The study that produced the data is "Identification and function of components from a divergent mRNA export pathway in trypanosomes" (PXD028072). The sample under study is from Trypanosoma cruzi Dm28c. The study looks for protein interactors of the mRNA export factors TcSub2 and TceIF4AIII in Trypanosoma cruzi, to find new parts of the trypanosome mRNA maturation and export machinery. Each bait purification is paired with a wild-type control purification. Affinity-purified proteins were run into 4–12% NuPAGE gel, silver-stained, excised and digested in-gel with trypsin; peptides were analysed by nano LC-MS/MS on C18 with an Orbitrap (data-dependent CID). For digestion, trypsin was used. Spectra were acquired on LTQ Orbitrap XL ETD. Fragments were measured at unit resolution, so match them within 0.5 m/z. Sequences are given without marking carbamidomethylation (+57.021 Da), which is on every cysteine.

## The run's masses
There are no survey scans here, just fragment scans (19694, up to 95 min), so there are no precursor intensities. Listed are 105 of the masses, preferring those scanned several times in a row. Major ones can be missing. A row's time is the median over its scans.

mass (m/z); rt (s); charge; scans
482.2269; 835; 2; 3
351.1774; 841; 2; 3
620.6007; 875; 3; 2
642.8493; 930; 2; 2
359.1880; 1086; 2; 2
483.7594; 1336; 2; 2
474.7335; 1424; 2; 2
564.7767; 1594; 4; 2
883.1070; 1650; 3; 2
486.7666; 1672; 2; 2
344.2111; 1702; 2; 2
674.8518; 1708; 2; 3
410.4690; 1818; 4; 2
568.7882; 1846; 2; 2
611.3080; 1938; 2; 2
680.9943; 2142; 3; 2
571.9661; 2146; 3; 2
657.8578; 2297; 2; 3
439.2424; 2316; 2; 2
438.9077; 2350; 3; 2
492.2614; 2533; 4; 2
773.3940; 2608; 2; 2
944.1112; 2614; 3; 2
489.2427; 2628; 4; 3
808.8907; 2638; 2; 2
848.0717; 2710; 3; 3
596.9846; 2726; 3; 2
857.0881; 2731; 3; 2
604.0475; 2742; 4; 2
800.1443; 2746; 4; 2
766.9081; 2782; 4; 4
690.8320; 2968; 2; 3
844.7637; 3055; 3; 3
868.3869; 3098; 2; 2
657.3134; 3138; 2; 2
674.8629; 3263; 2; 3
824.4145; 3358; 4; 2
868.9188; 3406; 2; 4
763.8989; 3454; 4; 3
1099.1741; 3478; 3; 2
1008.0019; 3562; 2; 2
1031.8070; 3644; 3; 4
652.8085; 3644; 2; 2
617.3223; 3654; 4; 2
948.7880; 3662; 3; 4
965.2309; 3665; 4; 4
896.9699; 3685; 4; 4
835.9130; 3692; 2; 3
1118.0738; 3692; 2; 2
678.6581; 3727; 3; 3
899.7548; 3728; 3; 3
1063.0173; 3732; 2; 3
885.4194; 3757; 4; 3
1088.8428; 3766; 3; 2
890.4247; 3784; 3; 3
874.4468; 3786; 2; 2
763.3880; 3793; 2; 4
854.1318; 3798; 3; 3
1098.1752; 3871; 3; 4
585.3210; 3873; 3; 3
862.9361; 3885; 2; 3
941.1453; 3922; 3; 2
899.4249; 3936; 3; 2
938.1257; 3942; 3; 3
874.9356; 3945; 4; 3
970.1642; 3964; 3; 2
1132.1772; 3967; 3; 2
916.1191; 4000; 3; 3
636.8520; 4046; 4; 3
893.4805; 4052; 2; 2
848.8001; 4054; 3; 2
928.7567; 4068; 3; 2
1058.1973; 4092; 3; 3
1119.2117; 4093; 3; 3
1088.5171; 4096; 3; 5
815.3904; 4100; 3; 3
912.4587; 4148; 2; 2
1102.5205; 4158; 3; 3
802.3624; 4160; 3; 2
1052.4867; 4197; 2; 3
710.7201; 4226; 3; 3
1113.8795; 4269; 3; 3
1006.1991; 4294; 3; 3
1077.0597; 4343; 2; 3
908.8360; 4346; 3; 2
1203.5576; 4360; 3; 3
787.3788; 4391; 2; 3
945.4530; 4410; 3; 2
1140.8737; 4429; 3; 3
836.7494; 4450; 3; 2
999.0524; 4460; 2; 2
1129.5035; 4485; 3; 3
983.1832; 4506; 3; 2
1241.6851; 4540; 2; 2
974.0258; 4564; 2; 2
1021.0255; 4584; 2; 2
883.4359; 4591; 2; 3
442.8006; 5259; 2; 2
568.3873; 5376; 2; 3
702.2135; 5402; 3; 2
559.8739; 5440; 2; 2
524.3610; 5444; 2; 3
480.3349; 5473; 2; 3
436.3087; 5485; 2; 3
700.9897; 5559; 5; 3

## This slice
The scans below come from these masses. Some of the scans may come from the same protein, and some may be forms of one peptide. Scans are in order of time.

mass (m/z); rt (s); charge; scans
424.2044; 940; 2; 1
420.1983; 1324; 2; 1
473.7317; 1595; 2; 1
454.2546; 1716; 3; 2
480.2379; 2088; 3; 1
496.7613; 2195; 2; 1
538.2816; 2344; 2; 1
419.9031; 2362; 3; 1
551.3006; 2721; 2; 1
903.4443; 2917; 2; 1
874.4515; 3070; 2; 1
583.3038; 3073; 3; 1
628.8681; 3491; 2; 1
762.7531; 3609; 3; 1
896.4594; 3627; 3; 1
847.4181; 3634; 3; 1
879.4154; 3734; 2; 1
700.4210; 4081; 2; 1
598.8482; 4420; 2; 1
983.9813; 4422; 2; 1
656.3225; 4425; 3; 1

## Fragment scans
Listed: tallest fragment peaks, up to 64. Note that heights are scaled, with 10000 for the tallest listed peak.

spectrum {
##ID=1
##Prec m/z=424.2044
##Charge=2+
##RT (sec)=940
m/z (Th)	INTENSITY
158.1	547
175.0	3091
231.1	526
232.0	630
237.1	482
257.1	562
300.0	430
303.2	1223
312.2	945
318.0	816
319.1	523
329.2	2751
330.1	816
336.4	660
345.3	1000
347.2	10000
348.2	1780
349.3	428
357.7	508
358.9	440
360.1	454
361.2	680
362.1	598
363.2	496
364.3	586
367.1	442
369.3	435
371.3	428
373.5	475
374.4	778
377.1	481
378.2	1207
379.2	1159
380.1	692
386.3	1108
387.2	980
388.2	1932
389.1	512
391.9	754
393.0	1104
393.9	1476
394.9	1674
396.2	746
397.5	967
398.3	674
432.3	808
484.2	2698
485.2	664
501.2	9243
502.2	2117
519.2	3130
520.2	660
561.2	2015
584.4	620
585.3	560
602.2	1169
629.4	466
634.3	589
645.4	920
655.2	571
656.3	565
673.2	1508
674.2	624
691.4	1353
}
Assignments:
y1 +R 175.0
y3 +TA 347.2
y5 +GD 519.2
y6 +D 634.3
y7 +G 691.4
b3 +RGD 329.2
b4 +G 386.3
b5 +D 501.2
b6 +T 602.2
b7 +A 673.2
y1-NH3 158.1
b3-NH3 312.2
b5-NH3 484.2
b5-NH3 iso1 485.2
y5 iso1 520.2
Proposed sequence: RGDGDTAR
Match confidence: high

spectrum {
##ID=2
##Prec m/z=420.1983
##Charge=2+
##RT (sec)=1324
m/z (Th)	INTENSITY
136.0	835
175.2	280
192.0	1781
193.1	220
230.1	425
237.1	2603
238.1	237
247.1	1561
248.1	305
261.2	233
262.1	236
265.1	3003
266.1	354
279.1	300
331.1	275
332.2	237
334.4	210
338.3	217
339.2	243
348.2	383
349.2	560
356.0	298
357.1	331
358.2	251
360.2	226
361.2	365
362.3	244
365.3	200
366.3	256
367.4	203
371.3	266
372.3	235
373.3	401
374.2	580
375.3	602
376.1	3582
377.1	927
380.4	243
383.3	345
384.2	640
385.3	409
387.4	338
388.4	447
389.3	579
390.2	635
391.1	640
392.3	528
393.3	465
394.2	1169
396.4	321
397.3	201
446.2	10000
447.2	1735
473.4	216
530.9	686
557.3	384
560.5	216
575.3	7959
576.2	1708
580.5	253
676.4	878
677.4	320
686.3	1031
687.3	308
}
Assignments:
y1 +R 175.2
y2 +S 262.1
y3 +S 349.2
y4 +P 446.2
y5 +E 575.3
y6 +T 676.4
b2 +YT 265.1
b3 +E 394.2
y5-H2O 557.3
b2-H2O 247.1
b3-H2O 376.1
a2 237.1
b3-H2O iso1 377.1
y4 iso1 447.2
y5 iso1 576.2
y6 iso1 677.4
Proposed sequence: YTEPSSR
Match confidence: high

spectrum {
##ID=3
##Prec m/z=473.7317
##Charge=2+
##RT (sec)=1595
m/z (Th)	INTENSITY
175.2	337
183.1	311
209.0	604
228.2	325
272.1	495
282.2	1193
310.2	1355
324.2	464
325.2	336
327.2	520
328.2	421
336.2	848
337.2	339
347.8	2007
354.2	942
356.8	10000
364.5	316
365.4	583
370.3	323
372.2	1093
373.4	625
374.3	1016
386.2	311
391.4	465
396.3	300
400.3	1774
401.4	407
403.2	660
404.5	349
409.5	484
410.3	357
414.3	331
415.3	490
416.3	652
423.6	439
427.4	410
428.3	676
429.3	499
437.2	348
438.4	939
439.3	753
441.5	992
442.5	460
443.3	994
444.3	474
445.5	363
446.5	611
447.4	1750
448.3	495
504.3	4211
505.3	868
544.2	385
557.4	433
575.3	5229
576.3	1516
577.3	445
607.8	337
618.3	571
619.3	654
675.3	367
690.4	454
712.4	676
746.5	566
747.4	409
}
Assignments:
y1 +R 175.2
y2 +P 272.1
y3 +M 403.2
y4 +T 504.3
y5 +A 575.3
y6 +H 712.4
y6^2+ 356.8
y7^2+ +S 400.3
b3 +FSH 372.2
b4 +A 443.3
b5 +T 544.2
b6 +M 675.3
y3-NH3 386.2
y5-H2O 557.4
y6-H2O^2+ 347.8
b3-H2O 354.2
y4 iso1 505.3
y5 iso1 576.3
Proposed sequence: FSHATMPR
Match confidence: high

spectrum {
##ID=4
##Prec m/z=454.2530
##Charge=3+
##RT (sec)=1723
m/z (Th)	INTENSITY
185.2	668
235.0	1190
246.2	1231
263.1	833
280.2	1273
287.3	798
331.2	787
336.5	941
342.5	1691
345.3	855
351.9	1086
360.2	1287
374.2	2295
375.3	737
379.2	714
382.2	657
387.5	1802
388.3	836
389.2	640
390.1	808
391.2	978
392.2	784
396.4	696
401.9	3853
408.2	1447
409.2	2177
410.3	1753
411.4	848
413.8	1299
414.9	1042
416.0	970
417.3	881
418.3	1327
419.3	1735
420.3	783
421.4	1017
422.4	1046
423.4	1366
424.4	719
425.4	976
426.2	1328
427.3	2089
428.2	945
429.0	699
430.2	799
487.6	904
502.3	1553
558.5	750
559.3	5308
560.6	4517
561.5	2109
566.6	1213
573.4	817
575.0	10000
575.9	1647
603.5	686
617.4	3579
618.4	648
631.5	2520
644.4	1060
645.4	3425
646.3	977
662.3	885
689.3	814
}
Assignments:
y2 +AR 246.2
y3 +Q 374.2
y4 +Q 502.3
y5 +G 559.3
y8^2+ +PGI 413.8
y11^2+ +GHQ 575.0
y12^2+ +L 631.5
b7 689.3
b7^2+ 345.3
b8^2+ +I 401.9
b9^2+ +G 430.2
b11^2+ +QQ 558.5
a2 185.2
a4 379.2
b9-H2O^2+ or y12^3+ 421.4
y3 iso1 375.3
Proposed sequence: VLGHQPGIGQQAR
Match confidence: high

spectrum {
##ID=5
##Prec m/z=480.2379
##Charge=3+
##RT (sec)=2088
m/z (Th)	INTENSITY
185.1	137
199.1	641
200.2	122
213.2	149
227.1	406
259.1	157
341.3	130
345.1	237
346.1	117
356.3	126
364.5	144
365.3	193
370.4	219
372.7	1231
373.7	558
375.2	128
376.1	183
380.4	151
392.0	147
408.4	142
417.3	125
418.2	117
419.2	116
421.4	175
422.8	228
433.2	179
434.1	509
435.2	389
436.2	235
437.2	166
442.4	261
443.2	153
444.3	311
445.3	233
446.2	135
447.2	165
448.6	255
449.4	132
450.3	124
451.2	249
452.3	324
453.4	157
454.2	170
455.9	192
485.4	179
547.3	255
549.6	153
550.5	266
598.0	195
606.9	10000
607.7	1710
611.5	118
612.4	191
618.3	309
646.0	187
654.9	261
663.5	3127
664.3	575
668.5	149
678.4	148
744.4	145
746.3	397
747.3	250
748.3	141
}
Assignments: none
Proposed sequence: no confident match

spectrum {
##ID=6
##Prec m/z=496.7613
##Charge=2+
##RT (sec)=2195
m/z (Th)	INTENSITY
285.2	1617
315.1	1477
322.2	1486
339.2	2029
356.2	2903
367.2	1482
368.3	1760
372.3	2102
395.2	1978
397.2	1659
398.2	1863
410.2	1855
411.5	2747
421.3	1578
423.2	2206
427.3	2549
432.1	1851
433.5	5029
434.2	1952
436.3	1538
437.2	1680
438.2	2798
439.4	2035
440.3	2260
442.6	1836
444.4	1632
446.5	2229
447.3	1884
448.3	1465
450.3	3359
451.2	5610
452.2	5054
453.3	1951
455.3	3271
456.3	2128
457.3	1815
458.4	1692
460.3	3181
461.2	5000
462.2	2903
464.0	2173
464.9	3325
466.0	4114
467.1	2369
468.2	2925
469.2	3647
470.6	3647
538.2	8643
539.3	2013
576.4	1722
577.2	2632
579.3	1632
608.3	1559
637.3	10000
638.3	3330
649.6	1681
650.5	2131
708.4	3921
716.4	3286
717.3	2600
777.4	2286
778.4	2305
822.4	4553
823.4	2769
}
Assignments:
y2 +FR 322.2
y3 +T 423.2
y4 +D 538.2
y5 +V 637.3
y6 +A 708.4
y7 +N 822.4
b3 +VAN 285.2
b4 +A 356.2
b5 +V 455.3
b5-H2O 437.2
y4 iso1 539.3
y5 iso1 638.3
y7 iso1 823.4
Proposed sequence: VANAVDTFR
Match confidence: high

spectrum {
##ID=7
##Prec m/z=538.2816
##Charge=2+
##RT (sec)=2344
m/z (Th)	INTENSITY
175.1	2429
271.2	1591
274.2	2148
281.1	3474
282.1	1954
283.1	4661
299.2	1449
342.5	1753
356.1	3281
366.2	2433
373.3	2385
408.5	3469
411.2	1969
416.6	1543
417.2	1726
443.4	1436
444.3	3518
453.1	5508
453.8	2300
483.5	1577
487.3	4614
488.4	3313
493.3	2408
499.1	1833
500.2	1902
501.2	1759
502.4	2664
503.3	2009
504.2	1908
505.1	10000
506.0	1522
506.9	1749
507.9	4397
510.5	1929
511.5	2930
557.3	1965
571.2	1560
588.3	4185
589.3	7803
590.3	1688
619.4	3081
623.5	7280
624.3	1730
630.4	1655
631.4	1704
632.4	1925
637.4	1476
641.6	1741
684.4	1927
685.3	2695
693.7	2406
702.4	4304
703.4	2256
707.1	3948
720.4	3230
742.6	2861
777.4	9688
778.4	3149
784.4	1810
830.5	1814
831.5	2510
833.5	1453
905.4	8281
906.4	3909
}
Assignments:
y1 +R 175.1
y2 +V 274.2
y3 +V 373.3
y5 +TD 589.3
y6 +M 720.4
y7 +G 777.4
y9 +GA 905.4
b4 299.2
b5 +G 356.1
b6 +M 487.3
b7 +T 588.3
y8-H2O 830.5
b4-H2O 281.1
b8-H2O 685.3
b9-H2O 784.4
a4 271.2
y5 iso1 590.3
y7 iso1 778.4
y9 iso1 906.4
Proposed sequence: AVGAGMTDVVR
Match confidence: high

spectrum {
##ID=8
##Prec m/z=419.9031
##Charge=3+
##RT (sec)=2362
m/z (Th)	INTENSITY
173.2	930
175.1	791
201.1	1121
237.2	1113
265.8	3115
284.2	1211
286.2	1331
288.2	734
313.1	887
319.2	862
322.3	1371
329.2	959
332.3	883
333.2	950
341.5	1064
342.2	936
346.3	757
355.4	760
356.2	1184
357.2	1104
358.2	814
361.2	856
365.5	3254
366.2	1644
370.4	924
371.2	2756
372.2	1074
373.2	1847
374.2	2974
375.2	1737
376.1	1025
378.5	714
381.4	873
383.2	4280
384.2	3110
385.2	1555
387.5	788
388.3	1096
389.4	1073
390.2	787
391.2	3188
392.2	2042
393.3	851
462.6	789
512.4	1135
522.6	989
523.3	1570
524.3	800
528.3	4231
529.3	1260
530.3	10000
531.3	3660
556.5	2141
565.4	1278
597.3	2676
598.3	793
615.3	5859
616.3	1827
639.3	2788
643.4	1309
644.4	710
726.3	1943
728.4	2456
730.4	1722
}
Assignments:
y2 +HK 284.2
y3 +V 383.2
y4 +F 530.3
y4^2+ 265.8
y5 +L 643.4
y5^2+ 322.3
y6 +S 730.4
y6^2+ 365.5
b2 +RE 286.2
b4 +LE 528.3
b5 +S 615.3
b6 +L 728.4
b9^2+ +FVH 556.5
b5-H2O 597.3
b4 iso1 529.3
y4 iso1 531.3
b5-H2O iso1 598.3
b5 iso1 616.3
y5 iso1 644.4
Proposed sequence: RELESLFVHK
Match confidence: high

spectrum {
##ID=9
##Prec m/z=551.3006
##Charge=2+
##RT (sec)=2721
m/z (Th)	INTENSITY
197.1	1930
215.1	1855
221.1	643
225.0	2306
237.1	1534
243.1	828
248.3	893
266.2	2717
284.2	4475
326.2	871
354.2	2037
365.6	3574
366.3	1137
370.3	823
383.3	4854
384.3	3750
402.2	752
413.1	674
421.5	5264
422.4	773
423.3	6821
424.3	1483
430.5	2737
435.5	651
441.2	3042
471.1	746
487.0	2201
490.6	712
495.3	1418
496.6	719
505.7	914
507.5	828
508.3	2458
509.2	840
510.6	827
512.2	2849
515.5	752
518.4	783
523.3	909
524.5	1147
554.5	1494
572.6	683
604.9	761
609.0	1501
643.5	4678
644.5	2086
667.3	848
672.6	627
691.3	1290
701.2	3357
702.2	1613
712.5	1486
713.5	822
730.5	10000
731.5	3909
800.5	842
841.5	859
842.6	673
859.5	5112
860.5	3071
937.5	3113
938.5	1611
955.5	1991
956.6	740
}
Against scan 8, this peptide measures about 156.10 Da lighter. Shared peaks include scan 8's y2, y3, y5 and y6.
Assignments:
y2 +HK 284.2
y3 +V 383.3
y5 +LF 643.5
y6 +S 730.5
y7 +E 859.5
y7^2+ 430.5
y8^2+ +L 487.0
b2 +EL 243.1
b8 955.5
y2-H2O 266.2
y7-H2O 841.5
b3-H2O 354.2
b4-H2O 441.2
b7-H2O 800.5
b8-H2O 937.5
a2 215.1
y5 iso1 644.5
y6 iso1 731.5
y7 iso1 860.5
b8-H2O iso1 938.5
b8 iso1 956.6
Proposed sequence: ELESLFVHK
Match confidence: high

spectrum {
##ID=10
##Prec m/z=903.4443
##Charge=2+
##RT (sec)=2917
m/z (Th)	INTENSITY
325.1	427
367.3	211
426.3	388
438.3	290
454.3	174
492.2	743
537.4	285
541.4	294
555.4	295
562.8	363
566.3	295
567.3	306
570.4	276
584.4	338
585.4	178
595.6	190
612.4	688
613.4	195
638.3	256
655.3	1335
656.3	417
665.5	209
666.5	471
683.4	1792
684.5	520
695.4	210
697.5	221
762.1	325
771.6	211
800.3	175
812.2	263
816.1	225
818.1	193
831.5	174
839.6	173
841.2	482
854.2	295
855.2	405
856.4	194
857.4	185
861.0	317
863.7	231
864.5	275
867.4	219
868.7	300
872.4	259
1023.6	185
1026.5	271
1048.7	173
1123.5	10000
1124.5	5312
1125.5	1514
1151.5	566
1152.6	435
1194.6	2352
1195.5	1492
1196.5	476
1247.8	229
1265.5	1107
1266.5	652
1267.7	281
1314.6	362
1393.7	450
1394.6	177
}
Assignments:
y4 492.2
y5 +Y 655.3
y8 +QGW 1026.5
y9 +P 1123.5
y10 +A 1194.6
y11 +A 1265.5
y12 +Q 1393.7
y12^2+ 697.5
b5 541.4
b6 +A 612.4
b7 +A 683.4
b11 1151.5
b12 +Y 1314.6
y5-NH3 638.3
b7-H2O 665.5
b7-NH3 666.5
a6 584.4
b6 iso1 613.4
y5 iso1 656.3
b7 iso1 684.5
y9 iso1 1124.5
b11 iso1 1152.6
y10 iso1 1195.5
y11 iso1 1266.5
y12 iso1 1394.6
Proposed sequence: ALVEQAAPQGWYSTER
Match confidence: high

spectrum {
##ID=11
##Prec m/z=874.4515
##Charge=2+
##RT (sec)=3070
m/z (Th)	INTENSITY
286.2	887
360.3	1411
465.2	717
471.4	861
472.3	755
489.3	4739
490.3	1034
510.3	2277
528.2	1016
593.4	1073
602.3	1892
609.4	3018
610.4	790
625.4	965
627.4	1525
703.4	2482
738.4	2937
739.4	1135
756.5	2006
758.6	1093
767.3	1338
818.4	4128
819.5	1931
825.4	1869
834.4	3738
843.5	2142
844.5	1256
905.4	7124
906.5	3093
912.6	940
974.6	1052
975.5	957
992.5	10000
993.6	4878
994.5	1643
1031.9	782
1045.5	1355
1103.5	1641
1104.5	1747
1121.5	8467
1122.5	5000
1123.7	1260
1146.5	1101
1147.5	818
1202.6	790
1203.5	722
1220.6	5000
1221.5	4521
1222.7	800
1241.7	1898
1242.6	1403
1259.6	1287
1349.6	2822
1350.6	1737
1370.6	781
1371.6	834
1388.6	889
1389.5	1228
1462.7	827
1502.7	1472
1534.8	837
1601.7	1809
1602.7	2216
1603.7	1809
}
Assignments:
y3 +NVK 360.3
y4 +E 489.3
y5 +I 602.3
y6 +T 703.4
y7 +D 818.4
y8 +S 905.4
y9 +S 992.5
y10 +E 1121.5
y11 +V 1220.6
y12 +E 1349.6
y13 +L 1462.7
y14^2+ +A 767.3
b3 +TIA 286.2
b5 +LE 528.2
b6 +V 627.4
b7 +E 756.5
b8 +S 843.5
b10 +SD 1045.5
b11 +T 1146.5
b12 +I 1259.6
b13 +E 1388.6
b14 +N 1502.7
b15 +V 1601.7
y10-H2O 1103.5
y10-NH3 1104.5
y11-H2O 1202.6
y14-H2O^2+ 758.6
b5-H2O 510.3
b6-H2O 609.4
b7-H2O 738.4
b8-H2O 825.4
b12-H2O 1241.7
b13-H2O 1370.6
y4 iso1 490.3
b6-H2O iso1 610.4
b7-H2O iso1 739.4
y7 iso1 819.5
b8 iso1 844.5
y8 iso1 906.5
y9 iso1 993.6
y10 iso1 1122.5
b11 iso1 1147.5
y11 iso1 1221.5
b12-H2O iso1 1242.6
y12 iso1 1350.6
b15 iso1 1602.7
Proposed sequence: TIALEVESSDTIENVK
Match confidence: high

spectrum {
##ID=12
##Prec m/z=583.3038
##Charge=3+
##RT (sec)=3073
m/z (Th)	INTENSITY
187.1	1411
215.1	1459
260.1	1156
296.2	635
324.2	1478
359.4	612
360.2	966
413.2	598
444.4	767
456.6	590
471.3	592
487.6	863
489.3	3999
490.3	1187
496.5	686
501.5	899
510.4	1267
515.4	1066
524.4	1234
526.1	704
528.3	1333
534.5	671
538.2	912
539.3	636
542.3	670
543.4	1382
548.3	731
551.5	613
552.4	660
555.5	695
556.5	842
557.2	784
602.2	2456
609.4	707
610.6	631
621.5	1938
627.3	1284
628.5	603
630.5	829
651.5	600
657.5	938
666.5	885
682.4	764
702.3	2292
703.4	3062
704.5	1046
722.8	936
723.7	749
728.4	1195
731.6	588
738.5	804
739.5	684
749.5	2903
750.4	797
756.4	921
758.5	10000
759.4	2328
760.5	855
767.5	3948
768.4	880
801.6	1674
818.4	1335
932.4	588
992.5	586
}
Same neutral mass as scan 11, in a different charge state and at about the same time. The peaks in common include that scan's b6, b7, y3, y4, y6, y7, y9 and y14^2+.
Assignments:
y3 +NVK 360.2
y4 +E 489.3
y6 +TI 703.4
y7 +D 818.4
y9 +SS 992.5
y14^2+ 767.5
b2 +TI 215.1
b5 +ALE 528.3
b6 +V 627.3
b7 +E 756.4
b12^2+ 630.5
b15^2+ +ENV 801.6
y4-H2O 471.3
y14-H2O^2+ 758.5
b6-H2O 609.4
b7-H2O 738.5
b8-H2O^2+ 413.2
b12-H2O^2+ 621.5
a2 187.1
a7 728.4
y4 iso1 490.3
b6 iso1 628.5
y6 iso1 704.5
Proposed sequence: TIALEVESSDTIENVK
Match confidence: high

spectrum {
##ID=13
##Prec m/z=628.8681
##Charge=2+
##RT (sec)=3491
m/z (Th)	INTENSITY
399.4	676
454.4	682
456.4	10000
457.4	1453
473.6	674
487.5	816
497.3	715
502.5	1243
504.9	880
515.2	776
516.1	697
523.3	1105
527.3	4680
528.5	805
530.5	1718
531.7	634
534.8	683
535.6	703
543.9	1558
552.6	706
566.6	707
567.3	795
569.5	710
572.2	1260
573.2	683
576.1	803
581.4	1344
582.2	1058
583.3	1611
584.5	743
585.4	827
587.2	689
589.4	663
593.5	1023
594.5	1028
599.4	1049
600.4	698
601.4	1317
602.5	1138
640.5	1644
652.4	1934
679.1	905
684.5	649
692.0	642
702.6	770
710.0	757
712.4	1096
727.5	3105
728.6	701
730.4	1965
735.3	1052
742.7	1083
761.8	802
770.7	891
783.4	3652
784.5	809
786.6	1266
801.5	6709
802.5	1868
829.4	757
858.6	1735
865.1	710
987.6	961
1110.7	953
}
Assignments:
y4 456.4
y5 +A 527.3
y6 +I 640.5
y7 +S 727.5
y8 +M 858.6
y9 +E 987.6
y10^2+ +V 543.9
b4 399.4
b5 +M 530.5
b7 +SI 730.4
b8 +A 801.5
b11 +PIV 1110.7
b6-H2O 599.4
b7-H2O 712.4
b8-H2O 783.4
a6 589.4
y4 iso1 457.4
y5 iso1 528.5
y7 iso1 728.6
b8-H2O iso1 784.5
b8 iso1 802.5
Proposed sequence: GIVEMSIAPIVK
Match confidence: high

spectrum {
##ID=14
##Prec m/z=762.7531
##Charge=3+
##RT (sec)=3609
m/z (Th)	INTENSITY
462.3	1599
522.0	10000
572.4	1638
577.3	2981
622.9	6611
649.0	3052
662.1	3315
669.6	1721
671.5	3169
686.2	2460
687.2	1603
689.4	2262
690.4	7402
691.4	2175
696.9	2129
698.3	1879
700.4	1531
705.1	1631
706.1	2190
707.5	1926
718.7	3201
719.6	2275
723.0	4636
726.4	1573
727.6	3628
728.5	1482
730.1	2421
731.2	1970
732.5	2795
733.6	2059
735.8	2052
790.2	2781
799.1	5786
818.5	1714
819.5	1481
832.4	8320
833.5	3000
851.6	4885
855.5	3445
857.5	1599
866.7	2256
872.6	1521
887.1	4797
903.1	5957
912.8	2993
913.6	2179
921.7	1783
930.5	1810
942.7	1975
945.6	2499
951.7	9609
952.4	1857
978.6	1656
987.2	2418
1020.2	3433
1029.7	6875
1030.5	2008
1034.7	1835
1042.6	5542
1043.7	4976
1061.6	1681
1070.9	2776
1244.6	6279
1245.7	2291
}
Assignments:
y4 462.3
y5 +D 577.3
y6 +L 690.4
y8 +AA 832.4
y9 +I 945.6
y10 +P 1042.6
y10^2+ 522.0
y16^2+ 866.7
y17^2+ +Q 930.5
y18^2+ +L 987.2
b11 1244.6
b11^2+ 622.9
b12^2+ +P 671.5
b15^2+ +IAA 799.1
b16^2+ +L 855.5
b19^2+ +DTL 1020.2
y19-H2O^2+ 1034.7
b20-H2O^2+ 1061.6
b10^2+ or y11^2+ 572.4
y6 iso1 691.4
y8 iso1 833.5
b11 iso1 1245.7
Proposed sequence: TVLLQTEDKDTPIAALDTLTK
Match confidence: high

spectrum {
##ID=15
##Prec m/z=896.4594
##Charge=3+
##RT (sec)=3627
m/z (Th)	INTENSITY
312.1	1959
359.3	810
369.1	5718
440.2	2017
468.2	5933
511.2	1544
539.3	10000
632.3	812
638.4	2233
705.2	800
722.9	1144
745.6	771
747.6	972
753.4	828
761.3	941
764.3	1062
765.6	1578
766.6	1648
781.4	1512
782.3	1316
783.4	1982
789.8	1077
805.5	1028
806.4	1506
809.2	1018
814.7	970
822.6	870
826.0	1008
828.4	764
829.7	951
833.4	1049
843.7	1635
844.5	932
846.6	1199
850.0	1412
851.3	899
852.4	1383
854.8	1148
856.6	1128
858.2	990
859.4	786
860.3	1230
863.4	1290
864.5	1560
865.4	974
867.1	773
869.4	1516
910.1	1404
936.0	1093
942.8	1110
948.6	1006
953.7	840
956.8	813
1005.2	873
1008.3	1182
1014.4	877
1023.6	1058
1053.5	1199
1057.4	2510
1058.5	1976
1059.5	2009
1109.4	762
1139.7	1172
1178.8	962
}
Assignments: none
Proposed sequence: unknown

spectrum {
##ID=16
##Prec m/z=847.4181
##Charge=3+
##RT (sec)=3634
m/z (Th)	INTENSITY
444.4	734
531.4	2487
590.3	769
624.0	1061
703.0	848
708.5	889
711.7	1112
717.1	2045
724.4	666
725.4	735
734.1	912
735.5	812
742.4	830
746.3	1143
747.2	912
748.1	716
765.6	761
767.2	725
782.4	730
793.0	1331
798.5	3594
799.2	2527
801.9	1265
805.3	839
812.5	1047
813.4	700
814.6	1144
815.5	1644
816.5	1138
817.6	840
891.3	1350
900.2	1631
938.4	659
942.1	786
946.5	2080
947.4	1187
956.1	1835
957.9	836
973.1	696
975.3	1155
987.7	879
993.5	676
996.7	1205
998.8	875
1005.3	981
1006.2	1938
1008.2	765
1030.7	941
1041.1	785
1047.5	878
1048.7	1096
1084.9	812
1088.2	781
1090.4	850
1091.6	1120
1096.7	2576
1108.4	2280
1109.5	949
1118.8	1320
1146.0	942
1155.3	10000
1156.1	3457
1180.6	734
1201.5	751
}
Assignments:
y4 444.4
y5 +S 531.4
y9 946.5
y10 +T 1047.5
y15^2+ 717.1
y17^2+ +AV 801.9
y19^2+ +PV 900.2
b7 742.4
b9 +PV 938.4
b11 +AV 1108.4
b20^2+ 956.1
b24^2+ 1155.3
b7-H2O 724.4
b7-NH3 725.4
b11-H2O 1090.4
b15-H2O^2+ 703.0
b21-H2O^2+ 996.7
b23-H2O^2+ 1096.7
y9 iso1 947.4
b11 iso1 1109.5
Proposed sequence: GAPDWNTPVAVAADGATDNSVSLVGR
Match confidence: fairly high

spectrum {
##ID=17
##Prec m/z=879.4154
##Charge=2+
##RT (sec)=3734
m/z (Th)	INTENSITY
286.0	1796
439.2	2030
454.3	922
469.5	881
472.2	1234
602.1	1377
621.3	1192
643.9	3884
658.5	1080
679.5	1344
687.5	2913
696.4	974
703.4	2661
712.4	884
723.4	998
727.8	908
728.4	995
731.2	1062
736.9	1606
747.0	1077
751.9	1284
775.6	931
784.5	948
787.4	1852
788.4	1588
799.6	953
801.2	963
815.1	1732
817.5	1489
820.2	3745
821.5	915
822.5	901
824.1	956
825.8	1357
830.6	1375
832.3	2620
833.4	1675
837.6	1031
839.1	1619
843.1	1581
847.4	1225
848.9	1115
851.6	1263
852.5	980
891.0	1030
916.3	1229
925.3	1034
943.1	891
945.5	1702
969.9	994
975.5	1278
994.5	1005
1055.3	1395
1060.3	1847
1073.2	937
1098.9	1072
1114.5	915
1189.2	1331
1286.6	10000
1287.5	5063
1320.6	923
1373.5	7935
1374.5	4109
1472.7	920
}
Assignments:
y3 +YTR 439.2
y4 +Y 602.1
y5 +T 703.4
y6 +E 832.3
y7 +L 945.5
y8 +D 1060.3
y10 +PE 1286.6
y10^2+ 643.9
y11 +S 1373.5
y11^2+ 687.5
y12 +V 1472.7
y12^2+ 736.9
b3 +DGL 286.0
b5 +VS 472.2
b10 1055.3
b5-H2O 454.3
y6 iso1 833.4
y10 iso1 1287.5
y11 iso1 1374.5
Proposed sequence: DGLVSPEDLETYYTR
Match confidence: high

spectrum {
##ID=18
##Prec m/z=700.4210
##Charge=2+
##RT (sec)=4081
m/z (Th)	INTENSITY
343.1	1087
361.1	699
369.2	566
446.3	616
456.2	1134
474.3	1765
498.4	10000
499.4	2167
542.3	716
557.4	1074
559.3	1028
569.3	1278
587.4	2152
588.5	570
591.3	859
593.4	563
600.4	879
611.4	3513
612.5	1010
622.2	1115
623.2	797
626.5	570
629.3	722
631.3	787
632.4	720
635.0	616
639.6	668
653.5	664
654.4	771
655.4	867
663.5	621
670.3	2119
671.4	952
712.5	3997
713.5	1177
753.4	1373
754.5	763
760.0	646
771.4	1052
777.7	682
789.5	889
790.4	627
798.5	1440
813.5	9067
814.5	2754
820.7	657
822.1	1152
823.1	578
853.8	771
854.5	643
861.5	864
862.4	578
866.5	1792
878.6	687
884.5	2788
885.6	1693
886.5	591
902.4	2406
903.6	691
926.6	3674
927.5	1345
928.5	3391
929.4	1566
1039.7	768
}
Assignments:
y4 498.4
y5 +I 611.4
y6 +T 712.5
y7 +T 813.5
y8 +L 926.6
y9 +L 1039.7
y10^2+ +C 600.4
b3 +LSC 361.1
b4 +L 474.3
b5 +L 587.4
b7 +TT 789.5
b8 +I 902.4
y5-H2O 593.4
b3-H2O 343.1
b4-H2O 456.2
b5-H2O 569.3
b6-H2O 670.3
b7-H2O 771.4
b8-H2O 884.5
a4 446.3
a5 559.3
y4 iso1 499.4
b5 iso1 588.5
y5 iso1 612.5
b6-H2O iso1 671.4
y6 iso1 713.5
y7 iso1 814.5
b8-H2O iso1 885.6
b8 iso1 903.6
y8 iso1 927.5
Proposed sequence: LSCLLTTIPLLR
Match confidence: high

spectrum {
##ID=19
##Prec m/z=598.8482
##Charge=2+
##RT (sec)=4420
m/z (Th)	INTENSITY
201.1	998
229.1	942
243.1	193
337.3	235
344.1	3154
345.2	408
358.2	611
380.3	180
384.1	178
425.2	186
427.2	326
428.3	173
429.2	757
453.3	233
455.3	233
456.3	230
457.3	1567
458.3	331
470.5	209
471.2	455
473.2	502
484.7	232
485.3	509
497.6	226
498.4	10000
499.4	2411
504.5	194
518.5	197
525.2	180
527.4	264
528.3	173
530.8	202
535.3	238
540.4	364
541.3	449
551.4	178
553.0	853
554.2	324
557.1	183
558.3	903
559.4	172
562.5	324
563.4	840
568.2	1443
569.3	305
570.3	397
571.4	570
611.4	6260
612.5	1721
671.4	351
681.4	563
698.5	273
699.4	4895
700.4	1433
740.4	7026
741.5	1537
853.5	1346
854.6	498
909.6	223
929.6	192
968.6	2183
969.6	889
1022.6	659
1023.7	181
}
Assignments:
y4 498.4
y5 +I 611.4
y6 +E 740.4
y7 +L 853.5
y7^2+ 427.2
y8 +D 968.6
y9^2+ +L 541.3
b2 +DL 229.1
b3 +D 344.1
b4 +L 457.3
b6 +EI 699.4
b8 +PL 909.6
b9 +L 1022.6
b5-H2O 568.2
b6-H2O 681.4
a2 201.1
a4 429.2
a5 558.3
a6 671.4
b4 iso1 458.3
y4 iso1 499.4
b5-H2O iso1 569.3
y5 iso1 612.5
b6 iso1 700.4
y6 iso1 741.5
y7 iso1 854.6
y8 iso1 969.6
b9 iso1 1023.7
Proposed sequence: DLDLEIPLLR
Match confidence: high

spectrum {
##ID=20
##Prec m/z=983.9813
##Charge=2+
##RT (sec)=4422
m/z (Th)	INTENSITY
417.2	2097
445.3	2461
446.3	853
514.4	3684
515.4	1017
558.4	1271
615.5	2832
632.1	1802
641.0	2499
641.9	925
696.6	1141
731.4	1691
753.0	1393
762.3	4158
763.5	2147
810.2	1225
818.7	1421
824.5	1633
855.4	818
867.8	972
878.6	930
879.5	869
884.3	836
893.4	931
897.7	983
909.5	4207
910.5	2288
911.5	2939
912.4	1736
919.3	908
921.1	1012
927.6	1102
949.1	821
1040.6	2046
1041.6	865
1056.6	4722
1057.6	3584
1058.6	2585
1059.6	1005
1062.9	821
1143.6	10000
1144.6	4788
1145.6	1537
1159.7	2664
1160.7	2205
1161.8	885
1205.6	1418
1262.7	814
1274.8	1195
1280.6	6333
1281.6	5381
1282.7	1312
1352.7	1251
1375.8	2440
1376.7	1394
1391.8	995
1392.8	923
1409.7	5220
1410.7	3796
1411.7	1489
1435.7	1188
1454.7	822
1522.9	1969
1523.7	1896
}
Assignments:
y4 514.4
y5 +T 615.5
y6 +F 762.3
y7 +F 909.5
y8 +F 1056.6
y9 +S 1143.6
y10 +H 1280.6
y10^2+ 641.0
y11 +E 1409.7
y12 +I 1522.9
y13^2+ +I 818.7
b4 445.3
b5 +I 558.4
b7 +EH 824.5
b8 +S 911.5
b10 +FF 1205.6
b11 +F 1352.7
y10-H2O 1262.7
y11-H2O 1391.8
b8-H2O 893.4
b9-H2O 1040.6
b12-H2O 1435.7
y3 or a4 417.2
b4 iso1 446.3
y4 iso1 515.4
y6 iso1 763.5
y7 iso1 910.5
b8 iso1 912.4
b9-H2O iso1 1041.6
y8 iso1 1057.6
y9 iso1 1144.6
y10 iso1 1281.6
y11-H2O iso1 1392.8
y11 iso1 1410.7
y12 iso1 1523.7
Proposed sequence: [Acetyl]-SSDIIEHSFFFTPLER
Match confidence: high

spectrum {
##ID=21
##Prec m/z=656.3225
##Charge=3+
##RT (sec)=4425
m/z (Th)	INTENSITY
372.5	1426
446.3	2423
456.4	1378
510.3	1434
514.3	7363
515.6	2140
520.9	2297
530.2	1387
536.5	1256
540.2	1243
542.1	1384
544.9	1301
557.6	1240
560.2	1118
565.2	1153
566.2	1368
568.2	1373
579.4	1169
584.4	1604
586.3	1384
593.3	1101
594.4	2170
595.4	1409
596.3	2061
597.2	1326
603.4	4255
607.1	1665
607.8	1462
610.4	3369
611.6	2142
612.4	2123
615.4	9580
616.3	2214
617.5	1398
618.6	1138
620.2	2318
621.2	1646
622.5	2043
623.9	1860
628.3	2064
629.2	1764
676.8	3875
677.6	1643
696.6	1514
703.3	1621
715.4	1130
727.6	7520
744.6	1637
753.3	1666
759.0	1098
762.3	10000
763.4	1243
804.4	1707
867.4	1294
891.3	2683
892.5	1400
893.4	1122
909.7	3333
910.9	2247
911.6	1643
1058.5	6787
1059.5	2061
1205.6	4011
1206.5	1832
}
Same neutral mass as scan 20, in a different charge state and at about the same time. Shared peaks include scan 20's b10, y4 and y5.
Assignments:
y4 514.3
y5 +T 615.4
b8^2+ 456.4
b9 +F 1058.5
b10 +F 1205.6
b10^2+ 603.4
b11^2+ +F 676.8
b12^2+ +T 727.6
y12^2+ or y6 762.3
y5 iso1 616.3
b9 iso1 1059.5
b10 iso1 1206.5
Proposed sequence: [Acetyl]-SSDIIEHSFFFTPLER
Match confidence: fairly high

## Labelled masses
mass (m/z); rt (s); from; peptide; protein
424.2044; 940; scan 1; RGDGDTAR; Putative 3-oxo-5-alpha-steroid 4-dehydrogenase (A0A2V2VWH9)
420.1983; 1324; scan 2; YTEPSSR; Putative 3-oxo-5-alpha-steroid 4-dehydrogenase (A0A2V2VWH9)
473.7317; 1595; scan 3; FSHATMPR; Putative 3-oxo-5-alpha-steroid 4-dehydrogenase (A0A2V2VWH9)
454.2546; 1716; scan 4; VLGHQPGIGQQAR; EF-hand domain-containing protein (V5B0S4)
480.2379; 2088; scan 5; unassigned; -
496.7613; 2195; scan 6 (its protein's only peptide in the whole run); VANAVDTFR; Apurinic/apyrimidinic endonuclease,APE1/exoIII-related apurinic/apyrimidinic endonuclease (V5AT33) (rests on one peptide)
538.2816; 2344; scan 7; AVGAGMTDVVR; Putative delta-4 fatty acid desaturase (A0A2V2WD22)
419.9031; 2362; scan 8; RELESLFVHK; Putative 3-oxo-5-alpha-steroid 4-dehydrogenase (A0A2V2VWH9)
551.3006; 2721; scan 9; ELESLFVHK; Putative 3-oxo-5-alpha-steroid 4-dehydrogenase (A0A2V2VWH9)
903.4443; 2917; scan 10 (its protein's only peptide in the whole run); ALVEQAAPQGWYSTER; Mucin-associated surface protein (MASP) (V5BJV5) (rests on one peptide)
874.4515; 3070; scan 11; TIALEVESSDTIENVK; FUS1 (or a close relative)
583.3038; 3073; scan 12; TIALEVESSDTIENVK; FUS1 (or a close relative)
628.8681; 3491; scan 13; GIVEMSIAPIVK; EF-hand domain-containing protein (V5B0S4)
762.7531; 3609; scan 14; TVLLQTEDKDTPIAALDTLTK; Putative Lsm12 protein (A0A2V2W2W6)
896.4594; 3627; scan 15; unassigned; -
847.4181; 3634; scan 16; GAPDWNTPVAVAADGATDNSVSLVGR; Putative Lsm12 protein (A0A2V2W2W6)
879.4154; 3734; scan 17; DGLVSPEDLETYYTR; EF-hand domain-containing protein (V5B0S4)
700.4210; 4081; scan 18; LSCLLTTIPLLR; Putative delta-4 fatty acid desaturase (A0A2V2WD22)
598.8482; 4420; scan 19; DLDLEIPLLR; Putative delta-4 fatty acid desaturase (A0A2V2WD22)
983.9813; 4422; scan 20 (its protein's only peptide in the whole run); [Acetyl]-SSDIIEHSFFFTPLER; ethanolamine-phosphate cytidylyltransferase (A0A2V2VZ53) (rests on one peptide)
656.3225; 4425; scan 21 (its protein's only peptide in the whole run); [Acetyl]-SSDIIEHSFFFTPLER; ethanolamine-phosphate cytidylyltransferase (A0A2V2VZ53) (rests on one peptide)

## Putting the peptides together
- Scans 1, 2, 3, 8 and 9: 5 peptides of Putative 3-oxo-5-alpha-steroid 4-dehydrogenase (C4B63_11g67, A0A2V2VWH9). These scans cover residues 196-213, 239-245 and 274-281 of its 356 residues.
- Scans 4, 13 and 17: 3 peptides of EF-hand domain-containing protein (TCDM_04568, V5B0S4). These scans cover residues 83-110 and 387-398 of its 570 residues.
- Scans 7, 18 and 19: 3 peptides of Putative delta-4 fatty acid desaturase (C3747_114g106, A0A2V2WD22). These scans cover residues 9-19, 207-216 and 270-281 of its 424 residues.
- Scans 14 and 16: 2 peptides of Putative Lsm12 protein (C4B63_2g350, A0A2V2W2W6). These scans cover residues 112-132 and 159-184 of its 192 residues.